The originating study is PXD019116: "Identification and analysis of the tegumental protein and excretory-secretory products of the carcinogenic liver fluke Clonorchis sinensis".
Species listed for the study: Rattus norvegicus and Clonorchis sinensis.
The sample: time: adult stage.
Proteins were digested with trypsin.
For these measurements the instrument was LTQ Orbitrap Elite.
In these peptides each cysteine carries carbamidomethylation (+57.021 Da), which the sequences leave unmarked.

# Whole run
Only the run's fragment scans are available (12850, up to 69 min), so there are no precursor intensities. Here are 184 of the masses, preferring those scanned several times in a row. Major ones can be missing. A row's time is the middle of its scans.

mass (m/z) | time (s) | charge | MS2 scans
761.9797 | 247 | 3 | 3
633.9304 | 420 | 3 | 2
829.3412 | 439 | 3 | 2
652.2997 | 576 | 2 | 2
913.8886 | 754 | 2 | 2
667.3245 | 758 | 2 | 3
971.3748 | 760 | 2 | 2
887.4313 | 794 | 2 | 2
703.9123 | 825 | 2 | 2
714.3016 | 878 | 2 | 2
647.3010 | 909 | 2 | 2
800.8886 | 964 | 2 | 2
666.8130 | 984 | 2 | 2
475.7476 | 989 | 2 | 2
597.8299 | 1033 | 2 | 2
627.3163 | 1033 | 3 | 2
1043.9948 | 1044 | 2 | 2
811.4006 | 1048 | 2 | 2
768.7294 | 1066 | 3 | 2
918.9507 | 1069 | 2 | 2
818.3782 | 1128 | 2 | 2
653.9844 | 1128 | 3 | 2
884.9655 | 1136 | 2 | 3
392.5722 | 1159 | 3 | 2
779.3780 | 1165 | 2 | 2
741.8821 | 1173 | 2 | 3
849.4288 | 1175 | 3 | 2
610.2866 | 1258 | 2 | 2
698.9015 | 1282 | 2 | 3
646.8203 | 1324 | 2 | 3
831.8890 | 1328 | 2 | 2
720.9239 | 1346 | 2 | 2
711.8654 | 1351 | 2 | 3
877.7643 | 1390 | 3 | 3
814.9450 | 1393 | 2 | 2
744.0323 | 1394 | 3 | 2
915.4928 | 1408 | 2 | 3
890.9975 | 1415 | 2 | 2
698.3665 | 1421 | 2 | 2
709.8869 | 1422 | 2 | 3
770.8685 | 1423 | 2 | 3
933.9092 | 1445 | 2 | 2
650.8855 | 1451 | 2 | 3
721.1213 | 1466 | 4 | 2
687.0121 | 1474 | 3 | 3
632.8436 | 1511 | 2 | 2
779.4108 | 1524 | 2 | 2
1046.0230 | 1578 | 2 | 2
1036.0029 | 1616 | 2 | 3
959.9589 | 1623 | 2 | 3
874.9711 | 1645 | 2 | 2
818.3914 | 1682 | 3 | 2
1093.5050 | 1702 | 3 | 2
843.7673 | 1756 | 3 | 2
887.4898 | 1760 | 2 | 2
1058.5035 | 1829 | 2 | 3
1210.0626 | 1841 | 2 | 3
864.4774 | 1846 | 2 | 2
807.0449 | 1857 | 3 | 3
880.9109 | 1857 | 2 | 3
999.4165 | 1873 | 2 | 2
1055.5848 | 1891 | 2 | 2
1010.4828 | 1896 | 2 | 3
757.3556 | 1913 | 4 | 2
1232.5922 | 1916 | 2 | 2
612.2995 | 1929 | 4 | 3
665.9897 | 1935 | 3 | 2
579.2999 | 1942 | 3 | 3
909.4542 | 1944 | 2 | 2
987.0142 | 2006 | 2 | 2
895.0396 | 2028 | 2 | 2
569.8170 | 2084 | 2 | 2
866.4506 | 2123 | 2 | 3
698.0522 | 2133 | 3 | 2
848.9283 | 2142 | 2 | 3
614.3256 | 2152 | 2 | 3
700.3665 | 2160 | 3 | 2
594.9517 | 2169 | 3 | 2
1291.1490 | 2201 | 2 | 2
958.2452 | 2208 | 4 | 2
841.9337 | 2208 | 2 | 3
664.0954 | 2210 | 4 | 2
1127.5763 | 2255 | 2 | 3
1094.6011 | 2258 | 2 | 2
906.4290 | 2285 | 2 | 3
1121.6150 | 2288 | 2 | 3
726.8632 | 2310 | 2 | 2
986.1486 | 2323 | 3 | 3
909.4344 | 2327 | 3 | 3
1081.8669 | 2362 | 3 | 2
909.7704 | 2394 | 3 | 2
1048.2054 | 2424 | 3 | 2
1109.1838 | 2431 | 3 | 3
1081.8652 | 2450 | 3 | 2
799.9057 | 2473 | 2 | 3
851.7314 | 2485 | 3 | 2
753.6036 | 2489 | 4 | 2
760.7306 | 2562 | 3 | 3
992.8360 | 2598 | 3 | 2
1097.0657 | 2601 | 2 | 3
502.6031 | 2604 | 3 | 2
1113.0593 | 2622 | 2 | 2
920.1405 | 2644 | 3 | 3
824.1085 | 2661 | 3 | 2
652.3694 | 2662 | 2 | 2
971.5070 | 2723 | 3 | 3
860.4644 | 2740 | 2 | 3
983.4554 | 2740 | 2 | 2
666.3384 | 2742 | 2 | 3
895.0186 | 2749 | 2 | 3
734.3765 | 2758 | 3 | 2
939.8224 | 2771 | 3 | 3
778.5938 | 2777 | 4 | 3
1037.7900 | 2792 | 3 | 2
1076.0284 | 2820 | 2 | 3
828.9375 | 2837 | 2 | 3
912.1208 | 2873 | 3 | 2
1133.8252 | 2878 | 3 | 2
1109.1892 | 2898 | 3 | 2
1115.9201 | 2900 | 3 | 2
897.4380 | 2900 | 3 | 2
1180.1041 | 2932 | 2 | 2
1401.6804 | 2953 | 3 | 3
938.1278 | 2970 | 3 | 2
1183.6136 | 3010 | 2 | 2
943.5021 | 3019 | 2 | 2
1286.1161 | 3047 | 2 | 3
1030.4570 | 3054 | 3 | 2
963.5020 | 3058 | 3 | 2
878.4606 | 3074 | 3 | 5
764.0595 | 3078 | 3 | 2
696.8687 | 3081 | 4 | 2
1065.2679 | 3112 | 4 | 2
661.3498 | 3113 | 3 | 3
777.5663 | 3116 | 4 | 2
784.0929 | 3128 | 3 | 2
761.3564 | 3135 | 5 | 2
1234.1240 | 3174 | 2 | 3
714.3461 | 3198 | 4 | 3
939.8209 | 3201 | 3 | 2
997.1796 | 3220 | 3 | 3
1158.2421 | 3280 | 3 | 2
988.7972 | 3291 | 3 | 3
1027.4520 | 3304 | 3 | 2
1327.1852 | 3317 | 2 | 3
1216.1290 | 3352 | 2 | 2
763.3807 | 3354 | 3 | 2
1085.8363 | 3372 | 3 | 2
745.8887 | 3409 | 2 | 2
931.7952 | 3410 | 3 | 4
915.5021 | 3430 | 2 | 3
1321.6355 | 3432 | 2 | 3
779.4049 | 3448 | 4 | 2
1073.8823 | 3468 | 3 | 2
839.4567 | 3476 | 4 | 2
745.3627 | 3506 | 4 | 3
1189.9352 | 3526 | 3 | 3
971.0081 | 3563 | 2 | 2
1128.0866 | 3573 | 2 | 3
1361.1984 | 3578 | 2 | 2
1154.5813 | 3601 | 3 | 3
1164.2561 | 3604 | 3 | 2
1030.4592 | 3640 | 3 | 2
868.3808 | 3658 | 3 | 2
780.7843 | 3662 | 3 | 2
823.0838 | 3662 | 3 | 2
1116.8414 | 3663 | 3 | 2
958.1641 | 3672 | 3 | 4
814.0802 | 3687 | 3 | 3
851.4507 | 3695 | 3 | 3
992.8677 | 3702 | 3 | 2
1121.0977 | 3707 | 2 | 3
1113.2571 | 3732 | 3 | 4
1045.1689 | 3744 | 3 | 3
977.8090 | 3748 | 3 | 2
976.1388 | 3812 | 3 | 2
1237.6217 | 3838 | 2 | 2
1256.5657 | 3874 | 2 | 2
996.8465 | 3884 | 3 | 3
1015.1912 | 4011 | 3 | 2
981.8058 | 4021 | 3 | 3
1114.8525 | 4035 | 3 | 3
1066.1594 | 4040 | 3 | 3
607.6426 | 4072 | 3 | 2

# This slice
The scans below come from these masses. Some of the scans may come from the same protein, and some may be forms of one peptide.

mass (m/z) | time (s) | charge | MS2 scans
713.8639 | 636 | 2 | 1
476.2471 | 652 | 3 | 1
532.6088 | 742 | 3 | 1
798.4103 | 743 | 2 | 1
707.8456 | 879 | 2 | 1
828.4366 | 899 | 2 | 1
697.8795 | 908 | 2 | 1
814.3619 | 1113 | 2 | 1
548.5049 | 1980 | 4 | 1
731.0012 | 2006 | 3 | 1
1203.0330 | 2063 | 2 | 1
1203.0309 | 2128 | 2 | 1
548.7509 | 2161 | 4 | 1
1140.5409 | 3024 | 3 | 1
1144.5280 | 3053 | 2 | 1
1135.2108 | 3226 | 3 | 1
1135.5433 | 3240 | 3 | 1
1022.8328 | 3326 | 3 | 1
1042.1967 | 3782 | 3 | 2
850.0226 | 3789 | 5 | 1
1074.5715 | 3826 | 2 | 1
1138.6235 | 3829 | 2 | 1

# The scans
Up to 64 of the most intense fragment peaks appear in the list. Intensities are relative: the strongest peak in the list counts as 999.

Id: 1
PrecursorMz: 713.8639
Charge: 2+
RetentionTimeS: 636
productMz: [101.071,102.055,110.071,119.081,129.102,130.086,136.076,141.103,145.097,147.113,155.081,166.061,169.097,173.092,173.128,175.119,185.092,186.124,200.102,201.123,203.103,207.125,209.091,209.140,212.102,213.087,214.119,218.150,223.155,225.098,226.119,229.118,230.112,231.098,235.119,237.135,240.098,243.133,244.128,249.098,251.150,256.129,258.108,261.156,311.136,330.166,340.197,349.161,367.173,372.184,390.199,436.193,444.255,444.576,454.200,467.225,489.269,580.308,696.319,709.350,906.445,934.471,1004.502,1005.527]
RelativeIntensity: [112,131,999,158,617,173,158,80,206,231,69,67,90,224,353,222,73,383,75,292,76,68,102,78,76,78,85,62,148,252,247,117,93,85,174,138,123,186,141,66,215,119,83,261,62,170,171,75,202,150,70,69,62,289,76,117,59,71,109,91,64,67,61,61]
Proposed sequence: TQHSLELEVENK
How sure: 0.99
Annotated peaks: 101.071 = imm. Q, 102.055 = imm. E, 110.071 = imm. H, 129.102 = y1-H2O, 130.086 = y1-NH3, 147.113 = y1, 212.102 = b2-H2O, 213.087 = b2-NH3, 230.112 = b2, 244.128 = y2-NH3, 261.156 = y2, 330.166 = int(SLE), 349.161 = b3-H2O, 367.173 = b3, 372.184 = y3-H2O, 390.199 = y3, 436.193 = b4-H2O, 454.200 = b4, 467.225 = int(HSLE), 489.269 = y4, 696.319 = b6

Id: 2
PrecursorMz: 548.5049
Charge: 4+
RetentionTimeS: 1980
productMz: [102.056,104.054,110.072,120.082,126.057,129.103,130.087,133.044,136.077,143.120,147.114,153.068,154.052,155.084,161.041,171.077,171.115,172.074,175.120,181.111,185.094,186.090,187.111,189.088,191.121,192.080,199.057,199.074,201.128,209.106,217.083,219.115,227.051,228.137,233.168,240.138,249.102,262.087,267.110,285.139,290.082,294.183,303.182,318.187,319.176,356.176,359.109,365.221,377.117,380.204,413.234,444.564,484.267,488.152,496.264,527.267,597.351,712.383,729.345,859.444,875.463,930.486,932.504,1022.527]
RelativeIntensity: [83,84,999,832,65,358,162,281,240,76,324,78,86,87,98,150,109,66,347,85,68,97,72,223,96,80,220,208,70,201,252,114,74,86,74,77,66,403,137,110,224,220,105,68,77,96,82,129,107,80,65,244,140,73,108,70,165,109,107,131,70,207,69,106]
Proposed sequence: CESEANNGVAHFLEHMAFK
How sure: 0.90
Annotated peaks: 102.056 = imm. E, 104.054 = imm. M, 110.072 = imm. H, 120.082 = imm. F, 129.103 = y1-H2O, 130.087 = y1-NH3, 133.044 = a1, 143.120 = int(VA-CO), 147.114 = y1, 171.115 = int(VA), 172.074 = int(NG), 181.111 = int(AH-CO), 186.090 = int(AN), 189.088 = int(ES-CO), 191.121 = int(AF-CO), 199.074 = int(ES-H2O), 209.106 = int(AH), 217.083 = int(ES), 219.115 = int(AF), 228.137 = int(GVA), 249.102 = int(EH-H2O), 262.087 = a2, 267.110 = int(EH), 285.139 = int(HF), 290.082 = b2, 294.183 = y2, 356.176 = int(AHF), 359.109 = b3-H2O, 365.221 = y3, 377.117 = b3, 488.152 = b4-H2O, 496.264 = y4, 527.267 = int(HFLE), 875.463 = y7, 1022.527 = y8

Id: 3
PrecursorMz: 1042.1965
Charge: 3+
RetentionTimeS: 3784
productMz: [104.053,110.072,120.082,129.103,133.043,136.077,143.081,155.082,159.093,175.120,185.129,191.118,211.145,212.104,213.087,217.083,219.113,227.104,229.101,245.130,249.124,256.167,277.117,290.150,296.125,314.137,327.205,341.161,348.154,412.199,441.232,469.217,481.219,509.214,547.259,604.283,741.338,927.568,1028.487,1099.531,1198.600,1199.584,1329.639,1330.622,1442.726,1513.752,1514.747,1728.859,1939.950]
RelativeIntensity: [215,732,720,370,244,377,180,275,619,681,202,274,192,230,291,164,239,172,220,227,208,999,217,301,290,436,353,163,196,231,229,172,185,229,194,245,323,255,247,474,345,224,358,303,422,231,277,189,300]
Proposed sequence: AAIAFEGPGWANPDTLALMVASSIHGAWDR
How sure: 0.99
Annotated peaks: 104.053 = imm. M, 110.072 = imm. H, 120.082 = imm. F, 143.081 = b2, 155.082 = int(GP), 159.093 = imm. W, 175.120 = y1, 185.129 = int(AI), 191.118 = int(AF-CO), 212.104 = int(NP), 213.087 = int(PD), 217.083 = int(DT), 219.113 = int(AF), 245.130 = int(LM), 249.124 = int(FE-CO), 256.167 = b3, 277.117 = int(FE), 290.150 = y2, 296.125 = int(PDT-H2O), 314.137 = int(PDT), 327.205 = b4, 341.161 = int(PGW), 348.154 = int(AFE), 412.199 = int(PGWA), 469.217 = int(WANP), 547.259 = y4, 604.283 = y5, 741.338 = y6, 1028.487 = y9, 1099.531 = y10, 1198.600 = y11, 1329.639 = y12, 1442.726 = y13, 1513.752 = y14, 1514.747 = y14 iso1, 1939.950 = y18

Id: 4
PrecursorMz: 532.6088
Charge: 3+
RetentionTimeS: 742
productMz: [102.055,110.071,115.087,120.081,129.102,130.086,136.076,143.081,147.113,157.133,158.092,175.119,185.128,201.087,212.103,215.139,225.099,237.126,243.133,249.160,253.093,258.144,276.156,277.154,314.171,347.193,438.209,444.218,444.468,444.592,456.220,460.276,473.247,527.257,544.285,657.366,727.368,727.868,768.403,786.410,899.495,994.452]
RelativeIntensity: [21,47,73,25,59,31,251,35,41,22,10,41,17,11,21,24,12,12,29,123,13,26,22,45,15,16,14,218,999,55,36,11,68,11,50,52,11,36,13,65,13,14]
Proposed sequence: AAGGVDHSQLAELAEK
How sure: 0.90
Annotated peaks: 102.055 = imm. E, 110.071 = imm. H, 115.087 = a2, 129.102 = y1-H2O, 130.086 = y1-NH3, 143.081 = b2, 147.113 = y1, 258.144 = y2-H2O, 276.156 = y2, 347.193 = y3, 460.276 = y4, 727.368 = y14++

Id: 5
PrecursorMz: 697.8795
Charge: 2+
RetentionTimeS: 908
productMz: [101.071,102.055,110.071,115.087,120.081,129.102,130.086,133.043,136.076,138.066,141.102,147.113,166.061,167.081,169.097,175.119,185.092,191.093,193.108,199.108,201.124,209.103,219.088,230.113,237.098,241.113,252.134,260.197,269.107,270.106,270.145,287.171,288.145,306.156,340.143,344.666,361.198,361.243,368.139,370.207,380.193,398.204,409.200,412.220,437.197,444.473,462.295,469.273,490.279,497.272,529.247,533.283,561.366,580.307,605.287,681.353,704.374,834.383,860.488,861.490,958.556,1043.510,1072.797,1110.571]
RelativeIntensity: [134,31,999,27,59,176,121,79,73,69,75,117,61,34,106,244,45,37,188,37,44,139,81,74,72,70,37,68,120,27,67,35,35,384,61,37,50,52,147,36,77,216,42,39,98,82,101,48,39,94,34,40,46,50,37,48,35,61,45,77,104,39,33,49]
Proposed sequence: PAHMPATQVTTLK
How sure: 0.99
Annotated peaks: 101.071 = imm. Q, 110.071 = imm. H, 129.102 = y1-H2O, 130.086 = y1-NH3, 141.102 = a2, 147.113 = y1, 169.097 = b2, 201.124 = int(VT), 209.103 = int(AH), 230.113 = int(TQ), 241.113 = int(HM-CO), 252.134 = int(PAT-H2O), 260.197 = y2, 269.107 = int(HM), 270.145 = int(PAT), 288.145 = b3-H2O, 306.156 = b3, 340.143 = int(AHM), 344.666 = b7-H2O++, 361.243 = y3, 398.204 = int(PATQ), 409.200 = a4, 437.197 = b4, 462.295 = y4, 497.272 = int(PATQV), 561.366 = y5, 605.287 = b6, 834.383 = b8, 861.490 = y8, 958.556 = y9

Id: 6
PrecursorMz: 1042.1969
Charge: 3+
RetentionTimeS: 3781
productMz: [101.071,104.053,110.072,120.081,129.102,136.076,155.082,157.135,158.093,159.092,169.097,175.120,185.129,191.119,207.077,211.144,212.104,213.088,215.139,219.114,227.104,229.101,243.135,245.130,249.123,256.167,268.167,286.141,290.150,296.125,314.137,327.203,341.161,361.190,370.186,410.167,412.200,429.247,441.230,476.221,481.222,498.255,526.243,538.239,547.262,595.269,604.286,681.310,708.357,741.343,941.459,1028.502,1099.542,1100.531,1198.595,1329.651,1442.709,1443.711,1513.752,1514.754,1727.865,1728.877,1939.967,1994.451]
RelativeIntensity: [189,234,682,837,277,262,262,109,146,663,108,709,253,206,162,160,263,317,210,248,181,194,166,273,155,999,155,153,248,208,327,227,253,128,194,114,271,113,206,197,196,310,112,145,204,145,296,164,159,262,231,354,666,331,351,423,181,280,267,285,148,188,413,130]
The same precursor as scan 3 and at about the same time. Shared peaks include that scan's y6, y9, y10, y11, y12, y13, y14 and y18.
Proposed sequence: AAIAFEGPGWANPDTLALMVASSIHGAWDR
How sure: 0.99
Annotated peaks: 104.053 = imm. M, 110.072 = imm. H, 120.081 = imm. F, 155.082 = int(GP), 157.135 = int(AI-CO), 158.093 = y1-NH3, 159.092 = imm. W, 175.120 = y1, 185.129 = int(AI), 191.119 = int(AF-CO), 212.104 = int(NP), 213.088 = int(PD), 215.139 = int(TL), 219.114 = int(AF), 245.130 = int(LM), 256.167 = b3, 290.150 = y2, 296.125 = int(PDT-H2O), 314.137 = int(PDT), 327.203 = b4, 341.161 = int(PGW), 412.200 = int(PGWA), 476.221 = y3, 498.255 = int(PDTLA), 526.243 = int(PGWAN), 547.262 = y4, 604.286 = y5, 741.343 = y6, 941.459 = y8, 1028.502 = y9, 1099.542 = y10, 1198.595 = y11, 1329.651 = y12, 1442.709 = y13, 1443.711 = y13 iso1, 1513.752 = y14, 1514.754 = y14 iso1, 1727.865 = y16, 1728.877 = y16 iso1, 1939.967 = y18

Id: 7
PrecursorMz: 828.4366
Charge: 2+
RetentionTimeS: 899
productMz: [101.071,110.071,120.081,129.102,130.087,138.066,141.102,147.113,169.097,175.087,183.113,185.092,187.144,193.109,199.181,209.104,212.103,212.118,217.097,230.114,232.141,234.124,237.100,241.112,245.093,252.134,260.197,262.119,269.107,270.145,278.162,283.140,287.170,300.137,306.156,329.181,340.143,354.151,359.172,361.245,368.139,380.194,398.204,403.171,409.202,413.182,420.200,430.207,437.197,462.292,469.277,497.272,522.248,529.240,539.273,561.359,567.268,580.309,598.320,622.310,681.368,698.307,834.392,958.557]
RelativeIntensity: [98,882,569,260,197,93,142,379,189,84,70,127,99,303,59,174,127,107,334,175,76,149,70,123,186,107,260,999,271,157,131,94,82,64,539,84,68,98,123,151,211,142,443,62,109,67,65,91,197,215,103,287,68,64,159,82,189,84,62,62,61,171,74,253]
Compared with scan 5, this peptide measures about 261.11 Da heavier. The peaks in common include scan 5's y1, y2, y3, y4, y5 and y9. Moved by the same mass: that scan's b2 to 430.207 (b4 here), b3 to 567.268 (b5 here), b4 to 698.307 (b6 here).
Proposed sequence: FNPAHMPATQVTTLK
How sure: 0.99
Annotated peaks: 101.071 = imm. Q, 110.071 = imm. H, 120.081 = imm. F, 129.102 = y1-H2O, 130.087 = y1-NH3, 141.102 = int(PA-CO), 147.113 = y1, 169.097 = int(PA), 209.104 = int(AH), 212.103 = int(NP), 230.114 = int(TQ), 234.124 = a2, 241.112 = int(HM-CO), 245.093 = b2-NH3, 252.134 = int(PAT-H2O), 260.197 = y2, 262.119 = b2, 269.107 = int(HM), 270.145 = int(PAT), 283.140 = int(NPA), 300.137 = int(MPA), 306.156 = int(PAH), 329.181 = int(TQV), 340.143 = int(AHM), 359.172 = b3, 361.245 = y3, 398.204 = int(PATQ), 413.182 = b4-NH3, 420.200 = int(NPAH), 430.207 = b4, 437.197 = int(PAHM), 462.292 = y4, 497.272 = int(PATQV), 539.273 = a5, 561.359 = y5, 567.268 = b5, 598.320 = int(PATQVT), 698.307 = b6, 958.557 = y9

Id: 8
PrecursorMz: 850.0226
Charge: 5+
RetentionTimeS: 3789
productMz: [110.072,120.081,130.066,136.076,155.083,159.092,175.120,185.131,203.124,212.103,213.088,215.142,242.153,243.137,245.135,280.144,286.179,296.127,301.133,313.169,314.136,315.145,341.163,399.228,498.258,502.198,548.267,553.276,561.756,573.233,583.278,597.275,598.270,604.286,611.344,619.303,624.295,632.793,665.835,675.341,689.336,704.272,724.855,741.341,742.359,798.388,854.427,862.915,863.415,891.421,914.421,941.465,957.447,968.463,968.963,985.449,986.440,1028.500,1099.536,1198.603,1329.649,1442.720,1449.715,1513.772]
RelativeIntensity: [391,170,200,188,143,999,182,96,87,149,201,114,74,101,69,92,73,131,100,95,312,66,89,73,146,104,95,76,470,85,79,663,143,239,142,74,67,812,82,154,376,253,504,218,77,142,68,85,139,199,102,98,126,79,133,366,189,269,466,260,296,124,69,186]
Against scan 6, this peptide measures about 1121.51 Da heavier. Recurring here: scan 6's y6, y8, y9, y10, y11, y12, y13 and y14.
Proposed sequence: DRDDAMPLAHAAIAFEGPGWANPDTLALMVASSIHGAWDR
How sure: 0.99
Annotated peaks: 110.072 = imm. H, 120.081 = imm. F, 155.083 = int(GP), 159.092 = imm. W, 175.120 = y1, 185.131 = int(LA), 212.103 = int(NP), 213.088 = int(PD), 215.142 = int(TL), 245.135 = int(LM), 280.144 = int(AHA), 286.179 = int(TLA), 296.127 = int(PDT-H2O), 314.136 = int(PDT), 315.145 = int(GWA), 341.163 = int(PGW), 498.258 = int(PDTLA), 502.198 = b4, 561.756 = b10++, 573.233 = b5, 597.275 = b11++, 604.286 = y5, 611.344 = int(PDTLAL), 632.793 = b12++, 689.336 = b13++, 704.272 = b6, 724.855 = b14++, 741.341 = y6, 798.388 = b15++, 854.427 = y7, 862.915 = b16++, 863.415 = b16++ iso1, 891.421 = b17++, 914.421 = b8, 941.465 = y8, 957.447 = a9, 968.463 = b19++, 968.963 = b19++ iso1, 985.449 = b9, 1028.500 = y9, 1099.536 = y10, 1198.603 = y11, 1329.649 = y12, 1442.720 = y13, 1513.772 = y14

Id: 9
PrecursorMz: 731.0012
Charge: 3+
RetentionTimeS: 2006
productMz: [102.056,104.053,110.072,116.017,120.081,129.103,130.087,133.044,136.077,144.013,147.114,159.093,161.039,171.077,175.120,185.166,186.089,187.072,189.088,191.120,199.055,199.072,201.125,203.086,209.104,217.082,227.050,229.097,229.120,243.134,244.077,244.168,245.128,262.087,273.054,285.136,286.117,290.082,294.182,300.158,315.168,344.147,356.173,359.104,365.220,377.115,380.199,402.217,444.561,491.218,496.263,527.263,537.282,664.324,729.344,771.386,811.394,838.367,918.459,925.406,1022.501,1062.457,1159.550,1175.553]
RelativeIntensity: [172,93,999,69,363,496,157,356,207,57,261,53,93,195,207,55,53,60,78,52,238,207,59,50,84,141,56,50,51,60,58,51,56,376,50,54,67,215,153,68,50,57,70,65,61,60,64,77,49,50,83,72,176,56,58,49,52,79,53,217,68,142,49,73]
The same neutral mass as scan 2, in a different charge state and at about the same time. Shared peaks include that scan's b2, b3, y1, y2, y3 and y4.
Proposed sequence: CESEANNGVAHFLEHMAFK
How sure: 0.90
Annotated peaks: 102.056 = imm. E, 104.053 = imm. M, 110.072 = imm. H, 120.081 = imm. F, 129.103 = y1-H2O, 130.087 = y1-NH3, 133.044 = a1, 147.114 = y1, 186.089 = int(AN), 189.088 = int(ES-CO), 199.072 = int(ES-H2O), 203.086 = int(MA), 209.104 = int(AH), 217.082 = int(ES), 243.134 = int(LE), 262.087 = a2, 285.136 = int(HF), 286.117 = int(NNG), 290.082 = b2, 294.182 = y2, 356.173 = int(AHF), 359.104 = b3-H2O, 365.220 = y3, 377.115 = b3, 496.263 = y4, 527.263 = int(HFLE)
Looks chimeric with: KGELVEDFVIHSGEDAFGSR (3+), giving 175.120 = y1, 315.168 = b3, 537.282 = y5, 771.386 = b7, 838.367 = y8, 918.459 = b8, 925.406 = y9, 1175.553 = y11

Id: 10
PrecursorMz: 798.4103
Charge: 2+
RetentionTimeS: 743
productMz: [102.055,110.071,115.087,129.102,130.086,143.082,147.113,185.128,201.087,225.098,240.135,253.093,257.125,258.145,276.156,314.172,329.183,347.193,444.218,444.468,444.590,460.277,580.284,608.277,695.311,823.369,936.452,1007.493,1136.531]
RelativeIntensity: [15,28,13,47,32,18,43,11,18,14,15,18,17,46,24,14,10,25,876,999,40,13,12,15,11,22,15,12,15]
Same neutral mass as scan 4, at another charge and at about the same time. The peaks in common include scan 4's b2, y1, y2, y3 and y4.
Proposed sequence: AAGGVDHSQLAELAEK
How sure: 0.90
Annotated peaks: 102.055 = imm. E, 110.071 = imm. H, 115.087 = a2, 129.102 = y1-H2O, 130.086 = y1-NH3, 143.082 = b2, 147.113 = y1, 257.125 = b4, 258.145 = y2-H2O, 276.156 = y2, 329.183 = y3-H2O, 347.193 = y3, 460.277 = y4, 580.284 = a7, 608.277 = b7, 695.311 = b8, 823.369 = b9, 936.452 = b10, 1007.493 = b11, 1136.531 = b12

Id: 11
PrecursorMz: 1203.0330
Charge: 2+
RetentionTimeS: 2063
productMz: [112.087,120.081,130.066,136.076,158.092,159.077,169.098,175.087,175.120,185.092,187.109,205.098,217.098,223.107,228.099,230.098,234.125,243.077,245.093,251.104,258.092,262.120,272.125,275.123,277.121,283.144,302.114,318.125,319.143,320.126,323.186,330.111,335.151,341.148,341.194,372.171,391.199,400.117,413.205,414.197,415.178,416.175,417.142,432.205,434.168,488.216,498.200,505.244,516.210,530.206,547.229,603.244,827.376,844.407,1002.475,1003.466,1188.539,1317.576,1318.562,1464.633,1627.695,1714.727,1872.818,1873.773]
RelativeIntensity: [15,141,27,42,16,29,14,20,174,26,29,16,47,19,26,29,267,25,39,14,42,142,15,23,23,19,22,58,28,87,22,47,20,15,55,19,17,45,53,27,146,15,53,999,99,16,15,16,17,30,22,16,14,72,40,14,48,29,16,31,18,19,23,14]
Proposed sequence: NFGDVSASYFEGEGTPSLDPCR
How sure: 0.99
Annotated peaks: 112.087 = imm. R-NH3, 120.081 = imm. F, 136.076 = imm. Y, 158.092 = y1-NH3, 159.077 = int(SA), 169.098 = int(VS-H2O), 175.120 = y1, 185.092 = int(PS), 187.109 = int(VS), 205.098 = int(FG), 223.107 = int(SY-CO), 230.098 = int(PC-CO), 234.125 = a2, 245.093 = b2-NH3, 251.104 = int(SY), 258.092 = int(PC), 262.120 = b2, 272.125 = int(GDV), 277.121 = int(FE), 302.114 = b3-NH3, 318.125 = y2-NH3, 319.143 = b3, 320.126 = int(FGD), 335.151 = y2, 413.205 = int(PSLD), 414.197 = y3-H2O, 415.178 = y3-NH3, 417.142 = b4-NH3, 432.205 = y3, 434.168 = b4, 516.210 = b5-NH3, 530.206 = y4-NH3, 547.229 = y4, 603.244 = b6-NH3, 827.376 = y7-NH3, 844.407 = y7, 1002.475 = y9, 1188.539 = y11, 1317.576 = y12, 1464.633 = y13, 1627.695 = y14, 1714.727 = y15, 1872.818 = y17

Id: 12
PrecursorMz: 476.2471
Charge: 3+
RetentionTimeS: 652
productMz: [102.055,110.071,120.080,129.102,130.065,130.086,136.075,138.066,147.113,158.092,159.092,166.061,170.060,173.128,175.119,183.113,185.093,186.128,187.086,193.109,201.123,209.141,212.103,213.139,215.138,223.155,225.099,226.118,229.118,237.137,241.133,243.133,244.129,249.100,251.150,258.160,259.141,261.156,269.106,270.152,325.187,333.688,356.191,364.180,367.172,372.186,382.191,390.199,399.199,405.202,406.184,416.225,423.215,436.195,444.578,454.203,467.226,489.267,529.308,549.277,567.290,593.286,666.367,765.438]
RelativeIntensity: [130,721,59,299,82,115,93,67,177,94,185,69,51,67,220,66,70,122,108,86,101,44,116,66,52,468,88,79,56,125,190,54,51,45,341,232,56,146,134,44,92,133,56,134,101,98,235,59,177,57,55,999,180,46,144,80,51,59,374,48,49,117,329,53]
Same neutral mass as scan 1, at another charge and at about the same time. Shared peaks include scan 1's b3, b4, y1, y2, y3 and y4.
Proposed sequence: TQHSLELEVENK
How sure: 0.99
Annotated peaks: 102.055 = imm. E, 110.071 = imm. H, 129.102 = y1-H2O, 130.086 = y1-NH3, 147.113 = y1, 187.086 = y3-NH3++, 212.103 = b2-H2O, 244.129 = y2-NH3, 261.156 = y2, 367.172 = b3, 372.186 = y3-H2O, 390.199 = y3, 436.195 = b4-H2O, 454.203 = b4, 467.226 = int(HSLE), 489.267 = y4, 549.277 = b5-H2O, 567.290 = b5

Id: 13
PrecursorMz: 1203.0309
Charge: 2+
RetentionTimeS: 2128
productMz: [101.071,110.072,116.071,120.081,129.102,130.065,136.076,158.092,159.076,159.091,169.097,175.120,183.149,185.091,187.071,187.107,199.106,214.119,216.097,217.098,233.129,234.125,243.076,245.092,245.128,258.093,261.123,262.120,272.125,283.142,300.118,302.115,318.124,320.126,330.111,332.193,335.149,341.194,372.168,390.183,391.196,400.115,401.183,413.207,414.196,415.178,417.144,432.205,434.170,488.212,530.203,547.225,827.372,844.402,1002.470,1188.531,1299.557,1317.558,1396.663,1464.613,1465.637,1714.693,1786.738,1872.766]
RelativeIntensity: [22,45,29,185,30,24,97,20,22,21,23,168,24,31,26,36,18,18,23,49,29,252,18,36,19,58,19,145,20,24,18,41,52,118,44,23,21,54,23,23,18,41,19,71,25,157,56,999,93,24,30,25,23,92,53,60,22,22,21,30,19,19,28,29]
The same precursor as scan 11. The peaks in common include scan 11's b4, y1, y2, y3, y4, y7, y9 and y11.
Proposed sequence: NFGDVSASYFEGEGTPSLDPCR
How sure: 0.90
Annotated peaks: 120.081 = imm. F, 136.076 = imm. Y, 158.092 = y1-NH3, 159.076 = int(SA), 169.097 = int(VS-H2O), 175.120 = y1, 185.091 = int(PS), 187.071 = int(EG), 187.107 = int(VS), 199.106 = int(TP), 234.125 = a2, 245.092 = b2-NH3, 258.093 = int(PC), 262.120 = b2, 272.125 = int(GDV), 302.115 = b3-NH3, 318.124 = y2-NH3, 320.126 = int(FGD), 335.149 = y2, 413.207 = int(PSLD), 414.196 = y3-H2O, 415.178 = y3-NH3, 417.144 = b4-NH3, 432.205 = y3, 434.170 = b4, 530.203 = y4-NH3, 547.225 = y4, 827.372 = y7-NH3, 844.402 = y7, 1002.470 = y9, 1188.531 = y11, 1299.557 = y12-H2O

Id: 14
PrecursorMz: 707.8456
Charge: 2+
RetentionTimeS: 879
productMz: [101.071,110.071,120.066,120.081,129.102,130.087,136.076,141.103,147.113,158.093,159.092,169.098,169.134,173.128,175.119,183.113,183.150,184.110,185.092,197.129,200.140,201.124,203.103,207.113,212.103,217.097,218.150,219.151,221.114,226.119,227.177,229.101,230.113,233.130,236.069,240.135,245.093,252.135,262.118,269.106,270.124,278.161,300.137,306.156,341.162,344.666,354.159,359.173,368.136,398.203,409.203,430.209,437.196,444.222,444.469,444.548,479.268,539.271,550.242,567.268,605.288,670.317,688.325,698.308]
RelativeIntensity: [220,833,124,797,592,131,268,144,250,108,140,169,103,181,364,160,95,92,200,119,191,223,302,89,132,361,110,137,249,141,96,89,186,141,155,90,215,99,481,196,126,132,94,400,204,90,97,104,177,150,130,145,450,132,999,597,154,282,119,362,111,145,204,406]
Compared with scan 7, the neutral mass is about 241.18 Da lighter. Recurring here: that scan's b2, b3, b4, b5 and b6. Moved by the same mass: scan 7's y3 to 120.066 (y1 here), y4 to 221.114 (y2 here).
Proposed sequence: FNPAHMPATQVTT
How sure: 0.99
Annotated peaks: 101.071 = imm. Q, 110.071 = imm. H, 120.066 = y1, 120.081 = imm. F, 203.103 = y2-H2O, 221.114 = y2, 245.093 = b2-NH3, 262.118 = b2, 300.137 = int(MPA), 306.156 = int(PAH), 341.162 = b3-H2O, 359.173 = b3, 398.203 = int(PATQ), 430.209 = b4, 437.196 = int(PAHM), 539.271 = a5, 550.242 = b5-NH3, 567.268 = b5, 605.288 = int(PAHMPA), 670.317 = a6, 698.308 = b6

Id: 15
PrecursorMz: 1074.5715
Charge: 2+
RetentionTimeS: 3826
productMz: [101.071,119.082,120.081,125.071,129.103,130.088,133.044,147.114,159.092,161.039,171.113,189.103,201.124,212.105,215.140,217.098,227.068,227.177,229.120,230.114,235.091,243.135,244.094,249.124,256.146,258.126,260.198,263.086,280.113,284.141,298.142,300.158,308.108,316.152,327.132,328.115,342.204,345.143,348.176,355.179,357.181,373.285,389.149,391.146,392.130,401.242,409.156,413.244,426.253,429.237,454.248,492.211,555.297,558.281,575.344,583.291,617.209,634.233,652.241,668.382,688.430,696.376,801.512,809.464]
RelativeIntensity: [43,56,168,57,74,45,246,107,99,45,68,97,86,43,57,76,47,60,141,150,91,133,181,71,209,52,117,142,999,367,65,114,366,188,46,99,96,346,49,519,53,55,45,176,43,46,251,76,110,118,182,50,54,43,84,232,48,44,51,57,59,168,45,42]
Proposed sequence: CFTQDLPWAVELLSDILK
How sure: 0.99
Annotated peaks: 101.071 = imm. Q, 120.081 = imm. F, 129.103 = y1-H2O, 130.088 = y1-NH3, 133.044 = a1, 147.114 = y1, 159.092 = imm. W, 260.198 = y2, 280.113 = a2, 298.142 = int(LSD-H2O), 300.158 = int(AVE), 308.108 = b2, 316.152 = int(LSD), 327.132 = int(TQD-H2O), 342.204 = int(VEL), 345.143 = int(TQD), 355.179 = int(PWA), 357.181 = int(QDL), 373.285 = y3, 391.146 = b3-H2O, 409.156 = b3, 413.244 = int(AVEL), 429.237 = int(LLSD), 454.248 = int(PWAV), 492.211 = int(FTQD), 575.344 = y5, 583.291 = int(PWAVE), 634.233 = b5-H2O, 652.241 = b5, 688.430 = y6, 696.376 = int(PWAVEL), 801.512 = y7

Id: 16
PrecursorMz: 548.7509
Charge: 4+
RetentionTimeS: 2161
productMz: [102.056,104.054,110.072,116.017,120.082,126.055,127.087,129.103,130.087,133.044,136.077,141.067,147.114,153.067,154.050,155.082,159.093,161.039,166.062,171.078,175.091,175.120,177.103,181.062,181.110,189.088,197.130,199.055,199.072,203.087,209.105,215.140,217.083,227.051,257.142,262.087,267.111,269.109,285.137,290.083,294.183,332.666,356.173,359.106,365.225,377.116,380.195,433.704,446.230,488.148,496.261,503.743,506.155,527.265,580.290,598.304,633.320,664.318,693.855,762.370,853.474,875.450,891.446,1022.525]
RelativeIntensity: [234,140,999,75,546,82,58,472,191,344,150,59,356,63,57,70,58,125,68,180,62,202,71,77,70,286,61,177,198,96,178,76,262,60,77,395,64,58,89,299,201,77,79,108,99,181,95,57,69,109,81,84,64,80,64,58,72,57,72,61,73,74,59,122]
Compared with scan 2, this peptide measures about 0.98 Da heavier. Shared peaks include scan 2's b2, b3, y1, y2, y3, y4, y7 and y8.
Proposed sequence: CESEANN[+0.9840]GVAHFLEHMAFK
How sure: 0.60
Also possible: CESEANNGVAHFLEHMAFK at M+1 0.20; CESEAN[+0.9840]NGVAHFLEHMAFK 0.10
Annotated peaks (first sequence): 102.056 = imm. E, 104.054 = imm. M, 110.072 = imm. H, 120.082 = imm. F, 129.103 = y1-H2O, 130.087 = y1-NH3, 133.044 = a1, 147.114 = y1, 175.091 = int(MA-CO), 181.110 = int(AH-CO), 189.088 = int(ES-CO), 199.072 = int(ES-H2O), 203.087 = int(MA), 209.105 = int(AH), 217.083 = int(ES), 257.142 = int(HF-CO), 262.087 = a2, 267.111 = int(EH), 269.109 = int(HM), 285.137 = int(HF), 290.083 = b2, 294.183 = y2, 356.173 = int(AHF), 359.106 = b3-H2O, 365.225 = y3, 377.116 = b3, 380.195 = int(LEH), 488.148 = b4-H2O, 496.261 = y4, 506.155 = b4, 527.265 = int(HFLE), 580.290 = y9++, 633.320 = y5, 693.855 = y12++, 762.370 = y6, 875.450 = y7, 1022.525 = y8

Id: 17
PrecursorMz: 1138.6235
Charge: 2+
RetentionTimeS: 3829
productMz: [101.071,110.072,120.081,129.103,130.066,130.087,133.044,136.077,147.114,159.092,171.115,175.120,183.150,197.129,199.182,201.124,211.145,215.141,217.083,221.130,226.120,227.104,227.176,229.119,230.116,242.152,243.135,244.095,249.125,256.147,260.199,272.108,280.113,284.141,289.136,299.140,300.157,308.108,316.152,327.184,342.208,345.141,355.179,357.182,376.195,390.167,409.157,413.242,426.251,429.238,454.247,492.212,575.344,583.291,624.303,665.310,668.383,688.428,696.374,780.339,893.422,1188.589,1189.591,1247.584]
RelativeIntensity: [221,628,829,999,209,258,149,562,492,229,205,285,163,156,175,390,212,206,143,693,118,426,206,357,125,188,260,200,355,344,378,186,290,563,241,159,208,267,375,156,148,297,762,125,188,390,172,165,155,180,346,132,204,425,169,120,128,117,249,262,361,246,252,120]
Relative to scan 15, this peptide measures about 128.10 Da heavier. The peaks in common include scan 15's y1, y2, y5 and y6. Shifted by that mass: scan 15's b5 to 780.339 (b6 here).
Proposed sequence: KCFTQDLPWAVELLSDILK
How sure: 0.99
Annotated peaks: 101.071 = imm. Q, 120.081 = imm. F, 129.103 = y1-H2O, 130.087 = y1-NH3, 133.044 = imm. C(cam), 147.114 = y1, 159.092 = imm. W, 260.199 = y2, 272.108 = b2-NH3, 289.136 = b2, 300.157 = int(AVE), 316.152 = int(LSD), 345.141 = int(TQD), 355.179 = int(PWA), 357.182 = int(QDL), 409.157 = int(CFT), 413.242 = int(AVEL), 429.238 = int(LLSD), 454.247 = int(PWAV), 492.212 = int(FTQD), 575.344 = y5, 583.291 = int(PWAVE), 624.303 = b10++, 665.310 = b5, 688.428 = y6, 696.374 = int(PWAVEL), 780.339 = b6, 893.422 = b7, 1247.584 = b10

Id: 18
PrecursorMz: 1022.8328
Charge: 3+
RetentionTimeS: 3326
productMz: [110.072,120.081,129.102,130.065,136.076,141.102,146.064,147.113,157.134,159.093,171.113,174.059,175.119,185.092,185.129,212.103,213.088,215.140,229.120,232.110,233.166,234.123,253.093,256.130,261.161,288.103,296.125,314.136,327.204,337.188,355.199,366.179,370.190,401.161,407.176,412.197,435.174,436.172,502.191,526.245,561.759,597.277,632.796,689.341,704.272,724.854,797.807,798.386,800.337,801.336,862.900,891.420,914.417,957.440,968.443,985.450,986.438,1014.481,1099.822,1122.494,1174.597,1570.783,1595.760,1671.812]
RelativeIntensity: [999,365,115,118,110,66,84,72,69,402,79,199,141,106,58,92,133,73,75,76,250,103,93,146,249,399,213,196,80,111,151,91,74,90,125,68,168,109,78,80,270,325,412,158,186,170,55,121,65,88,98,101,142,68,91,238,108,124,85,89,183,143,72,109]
Relative to scan 8, the neutral mass is about 1179.60 Da lighter. The peaks in common include scan 8's b11++, b12++, b13++, b14++, b15++, b16++, b17++ and b19++.
Proposed sequence: DRDDAMPLAHAAIAFEGPGWANPDTLALM
How sure: 0.99
Annotated peaks: 110.072 = imm. H, 120.081 = imm. F, 157.134 = int(LA-CO), 159.093 = imm. W, 185.092 = int(PD-CO), 185.129 = int(LA), 212.103 = int(NP), 213.088 = int(PD), 215.140 = int(TL), 296.125 = int(PDT-H2O), 314.136 = int(PDT), 327.204 = int(AAIA), 401.161 = b7++, 412.197 = int(PGWA), 502.191 = b4, 526.245 = int(PGWAN), 561.759 = b10++, 597.277 = b11++, 632.796 = b12++, 689.341 = b13++, 704.272 = b6, 724.854 = b14++, 798.386 = b15++, 862.900 = b16++, 891.420 = b17++, 914.417 = b8, 968.443 = b19++, 985.450 = b9, 1122.494 = b10, 1595.760 = b15, 1671.812 = y16-H2O

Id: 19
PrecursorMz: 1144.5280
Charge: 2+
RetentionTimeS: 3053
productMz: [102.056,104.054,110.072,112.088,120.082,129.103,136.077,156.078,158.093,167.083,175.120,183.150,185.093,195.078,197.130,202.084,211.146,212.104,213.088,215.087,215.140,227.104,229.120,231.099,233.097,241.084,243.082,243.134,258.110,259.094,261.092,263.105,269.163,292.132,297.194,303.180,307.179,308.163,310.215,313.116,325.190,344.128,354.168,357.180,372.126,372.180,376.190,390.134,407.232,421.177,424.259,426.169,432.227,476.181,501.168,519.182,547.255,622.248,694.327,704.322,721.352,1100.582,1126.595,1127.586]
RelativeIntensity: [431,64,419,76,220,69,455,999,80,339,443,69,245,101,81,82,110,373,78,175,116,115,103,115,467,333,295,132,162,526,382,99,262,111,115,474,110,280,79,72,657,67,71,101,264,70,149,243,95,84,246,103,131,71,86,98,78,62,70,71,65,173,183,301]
Proposed sequence: EMEEIESNYQEVIFDYLH
How sure: 0.90
Annotated peaks: 102.056 = a1, 104.054 = imm. M, 110.072 = imm. H, 120.082 = imm. F, 136.077 = imm. Y, 156.078 = y1, 233.097 = a2, 243.082 = b2-H2O, 261.092 = b2, 269.163 = y2, 354.168 = int(EEI-H2O), 357.180 = int(QEV), 372.126 = b3-H2O, 372.180 = int(EEI), 376.190 = int(IFD), 390.134 = b3, 421.177 = int(YQE), 426.169 = int(FDY), 432.227 = y3, 501.168 = b4-H2O, 519.182 = b4, 547.255 = y4, 694.327 = y5

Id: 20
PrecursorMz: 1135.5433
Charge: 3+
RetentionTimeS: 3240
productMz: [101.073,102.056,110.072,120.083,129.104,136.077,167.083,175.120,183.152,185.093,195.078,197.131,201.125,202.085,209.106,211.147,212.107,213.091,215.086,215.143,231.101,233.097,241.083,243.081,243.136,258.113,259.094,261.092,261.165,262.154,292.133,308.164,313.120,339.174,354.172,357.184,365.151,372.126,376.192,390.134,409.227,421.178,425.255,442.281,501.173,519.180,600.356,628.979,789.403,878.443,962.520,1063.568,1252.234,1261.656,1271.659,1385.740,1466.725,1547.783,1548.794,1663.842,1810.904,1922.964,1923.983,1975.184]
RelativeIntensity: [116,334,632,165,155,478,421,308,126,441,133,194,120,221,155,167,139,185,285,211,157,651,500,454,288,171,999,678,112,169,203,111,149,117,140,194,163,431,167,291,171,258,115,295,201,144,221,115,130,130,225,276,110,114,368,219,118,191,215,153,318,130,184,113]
Proposed sequence: EMEEIESNYQEVIFDYLHATAYQGTPLGR at M+1
How sure: 0.70
Also possible: EMEEIESN[+0.9840]YQEVIFDYLHATAYQGTPLGR 0.15
Annotated peaks (first sequence): 101.073 = imm. Q, 102.056 = a1, 110.072 = imm. H, 120.083 = imm. F, 136.077 = imm. Y, 175.120 = y1, 183.152 = int(PL-CO), 202.085 = int(SN), 209.106 = int(HA), 211.147 = int(PL), 215.143 = int(EI-CO), 231.101 = int(EE-CO), 233.097 = a2, 241.083 = int(EE-H2O), 243.081 = b2-H2O, 243.136 = int(EI), 258.113 = int(QE), 259.094 = int(EE), 261.092 = b2, 292.133 = int(YQ), 365.151 = int(SNY), 372.126 = b3-H2O, 376.192 = int(IFD), 390.134 = b3, 421.178 = int(YQE), 425.255 = y4-NH3, 442.281 = y4, 501.173 = b4-H2O, 519.180 = b4, 600.356 = y6, 962.520 = y9, 1063.568 = y10, 1271.659 = y12, 1547.783 = y14, 1548.794 = y14 iso1, 1922.964 = y17, 1923.983 = y17 iso1

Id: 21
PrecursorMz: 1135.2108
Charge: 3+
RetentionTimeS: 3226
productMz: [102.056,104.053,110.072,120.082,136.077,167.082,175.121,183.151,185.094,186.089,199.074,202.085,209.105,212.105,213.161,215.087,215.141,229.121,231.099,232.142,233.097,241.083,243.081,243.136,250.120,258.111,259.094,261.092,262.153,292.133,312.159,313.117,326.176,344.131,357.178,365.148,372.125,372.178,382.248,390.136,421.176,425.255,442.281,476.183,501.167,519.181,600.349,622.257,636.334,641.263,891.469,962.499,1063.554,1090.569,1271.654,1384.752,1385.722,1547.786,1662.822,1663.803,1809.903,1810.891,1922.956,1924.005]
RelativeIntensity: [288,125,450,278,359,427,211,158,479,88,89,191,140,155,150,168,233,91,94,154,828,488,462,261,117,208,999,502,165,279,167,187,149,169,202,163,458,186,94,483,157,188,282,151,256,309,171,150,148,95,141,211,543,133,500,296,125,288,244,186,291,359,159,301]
Against scan 19, this peptide measures about 1115.57 Da heavier. Shared peaks include that scan's b2, b3 and b4. Moved by the same mass: that scan's y1 to 1271.654 (y12 here), y2 to 1384.752 (y13 here), y3 to 1547.786 (y14 here), y4 to 1662.822 (y15 here), y5 to 1809.903 (y16 here).
Proposed sequence: EMEEIESNYQEVIFDYLHATAYQGTPLGR
How sure: 0.99
Annotated peaks: 102.056 = a1, 104.053 = imm. M, 110.072 = imm. H, 120.082 = imm. F, 136.077 = imm. Y, 175.121 = y1, 186.089 = int(QG), 202.085 = int(SN), 209.105 = int(HA), 213.161 = int(VI), 215.141 = int(EI-CO), 229.121 = int(EV), 231.099 = int(EE-CO), 232.142 = y2, 233.097 = a2, 241.083 = int(EE-H2O), 243.081 = b2-H2O, 243.136 = int(EI), 258.111 = int(QE), 259.094 = int(EE), 261.092 = b2, 292.133 = int(YQ), 357.178 = int(QEV), 365.148 = int(SNY), 372.125 = b3-H2O, 372.178 = int(EEI), 390.136 = b3, 421.176 = int(YQE), 425.255 = y4-NH3, 442.281 = y4, 501.167 = b4-H2O, 519.181 = b4, 600.349 = y6, 636.334 = y12++, 891.469 = y8, 962.499 = y9, 1063.554 = y10, 1271.654 = y12, 1384.752 = y13, 1547.786 = y14, 1662.822 = y15, 1809.903 = y16, 1810.891 = y16 iso1, 1922.956 = y17

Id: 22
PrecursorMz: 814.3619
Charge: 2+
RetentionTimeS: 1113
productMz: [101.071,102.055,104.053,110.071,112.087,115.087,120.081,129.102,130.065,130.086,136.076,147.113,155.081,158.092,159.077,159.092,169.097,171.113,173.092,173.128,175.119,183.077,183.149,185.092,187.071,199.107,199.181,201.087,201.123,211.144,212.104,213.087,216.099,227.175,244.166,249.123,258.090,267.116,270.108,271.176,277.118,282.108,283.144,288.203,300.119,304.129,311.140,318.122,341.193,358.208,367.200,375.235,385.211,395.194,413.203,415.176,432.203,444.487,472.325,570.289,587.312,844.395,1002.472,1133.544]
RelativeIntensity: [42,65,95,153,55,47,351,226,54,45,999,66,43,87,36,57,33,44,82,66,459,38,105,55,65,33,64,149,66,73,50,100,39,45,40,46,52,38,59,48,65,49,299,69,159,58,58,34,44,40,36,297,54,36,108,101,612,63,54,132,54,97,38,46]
Proposed sequence: unidentified

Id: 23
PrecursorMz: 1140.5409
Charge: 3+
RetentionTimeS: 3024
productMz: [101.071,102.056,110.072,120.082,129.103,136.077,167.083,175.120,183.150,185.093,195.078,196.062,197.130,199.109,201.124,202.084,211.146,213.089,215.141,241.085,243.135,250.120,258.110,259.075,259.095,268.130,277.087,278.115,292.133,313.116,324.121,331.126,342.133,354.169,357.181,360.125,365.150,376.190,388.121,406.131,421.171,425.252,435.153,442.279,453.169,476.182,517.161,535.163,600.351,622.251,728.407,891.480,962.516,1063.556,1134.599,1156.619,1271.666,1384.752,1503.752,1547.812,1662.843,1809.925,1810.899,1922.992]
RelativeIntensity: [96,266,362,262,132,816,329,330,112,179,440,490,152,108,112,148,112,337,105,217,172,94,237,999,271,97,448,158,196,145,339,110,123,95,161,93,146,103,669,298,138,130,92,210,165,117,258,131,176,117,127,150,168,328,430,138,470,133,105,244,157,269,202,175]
Relative to scan 21, this peptide measures about 15.99 Da heavier. Recurring here: scan 21's y9, y10, y12, y13, y14, y15, y16 and y17. Shifted by that mass: that scan's b2 to 277.087, b3 to 406.131, b4 to 535.163.
Proposed sequence: EM[+15.9949]EEIESNYQEVIFDYLHATAYQGTPLGR
How sure: 0.99
Annotated peaks: 101.071 = imm. Q, 102.056 = a1, 110.072 = imm. H, 120.082 = imm. F, 136.077 = imm. Y, 175.120 = y1, 183.150 = int(PL-CO), 199.109 = int(TP), 202.084 = int(SN), 211.146 = int(PL), 213.089 = b2-CH4SO, 215.141 = int(EI-CO), 241.085 = int(EE-H2O), 243.135 = int(EI), 250.120 = int(NY-CO), 258.110 = int(QE), 259.075 = b2-H2O, 259.095 = int(EE), 277.087 = b2, 278.115 = int(NY), 292.133 = int(YQ), 313.116 = int(ESN-H2O), 331.126 = int(ESN), 342.133 = b3-CH4SO, 357.181 = int(QEV), 365.150 = int(SNY), 376.190 = int(IFD), 388.121 = b3-H2O, 406.131 = b3, 425.252 = y4-NH3, 442.279 = y4, 517.161 = b4-H2O, 535.163 = b4, 600.351 = y6, 728.407 = y7, 891.480 = y8, 962.516 = y9, 1063.556 = y10, 1134.599 = y11, 1271.666 = y12, 1384.752 = y13, 1547.812 = y14, 1662.843 = y15, 1809.925 = y16, 1922.992 = y17

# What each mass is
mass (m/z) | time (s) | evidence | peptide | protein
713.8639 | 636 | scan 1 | TQHSLELEVENK | Mitochondrial-processing peptidase subunit beta (G7Y663)
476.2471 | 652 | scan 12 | TQHSLELEVENK | Mitochondrial-processing peptidase subunit beta (G7Y663)
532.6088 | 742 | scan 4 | AAGGVDHSQLAELAEK | Mitochondrial-processing peptidase subunit beta (G7Y663)
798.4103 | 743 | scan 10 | AAGGVDHSQLAELAEK | Mitochondrial-processing peptidase subunit beta (G7Y663)
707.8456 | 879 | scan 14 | FNPAHMPATQVTT | Mitochondrial-processing peptidase subunit beta (G7Y663)
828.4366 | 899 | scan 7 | FNPAHMPATQVTTLK | Mitochondrial-processing peptidase subunit beta (G7Y663)
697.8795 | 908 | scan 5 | PAHMPATQVTTLK | Mitochondrial-processing peptidase subunit beta (G7Y663)
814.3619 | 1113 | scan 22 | unknown | -
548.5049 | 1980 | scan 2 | CESEANNGVAHFLEHMAFK | Mitochondrial-processing peptidase subunit beta (G7Y663)
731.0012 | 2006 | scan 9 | CESEANNGVAHFLEHMAFK | Mitochondrial-processing peptidase subunit beta (G7Y663)
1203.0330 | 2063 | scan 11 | NFGDVSASYFEGEGTPSLDPCR | Mitochondrial-processing peptidase subunit beta (G7Y663)
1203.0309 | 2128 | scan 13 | NFGDVSASYFEGEGTPSLDPCR | Mitochondrial-processing peptidase subunit beta (G7Y663)
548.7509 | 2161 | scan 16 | CESEANN[+0.9840]GVAHFLEHMAFK (uncertain) | Mitochondrial-processing peptidase subunit beta (G7Y663)
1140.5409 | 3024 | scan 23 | EM[+15.9949]EEIESNYQEVIFDYLHATAYQGTPLGR | Mitochondrial-processing peptidase subunit beta (G7Y663)
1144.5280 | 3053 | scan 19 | EMEEIESNYQEVIFDYLH | Mitochondrial-processing peptidase subunit beta (G7Y663)
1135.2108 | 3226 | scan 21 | EMEEIESNYQEVIFDYLHATAYQGTPLGR | Mitochondrial-processing peptidase subunit beta (G7Y663)
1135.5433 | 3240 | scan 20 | EMEEIESNYQEVIFDYLHATAYQGTPLGR at M+1 (uncertain) | Mitochondrial-processing peptidase subunit beta (G7Y663)
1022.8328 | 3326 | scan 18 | DRDDAMPLAHAAIAFEGPGWANPDTLALM | Mitochondrial-processing peptidase subunit beta (G7Y663)
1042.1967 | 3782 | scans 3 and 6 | AAIAFEGPGWANPDTLALMVASSIHGAWDR | Mitochondrial-processing peptidase subunit beta (G7Y663)
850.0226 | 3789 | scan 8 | DRDDAMPLAHAAIAFEGPGWANPDTLALMVASSIHGAWDR | Mitochondrial-processing peptidase subunit beta (G7Y663)
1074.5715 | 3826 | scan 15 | CFTQDLPWAVELLSDILK | Mitochondrial-processing peptidase subunit beta (G7Y663)
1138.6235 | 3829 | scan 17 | KCFTQDLPWAVELLSDILK | Mitochondrial-processing peptidase subunit beta (G7Y663)

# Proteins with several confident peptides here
- Scans 1, 2, 3, 4, 5, 6, 7, 8, 9, 10, 11, 12, 13, 14, 15, 16, 17, 18, 19, 20, 21 and 23: 14 peptides of Mitochondrial-processing peptidase subunit beta (CLF_101625, G7Y663). These scans cover residues 32-46, 74-92, 98-109, 127-145, 164-192, 226-263 and 271-310 of its 474 residues.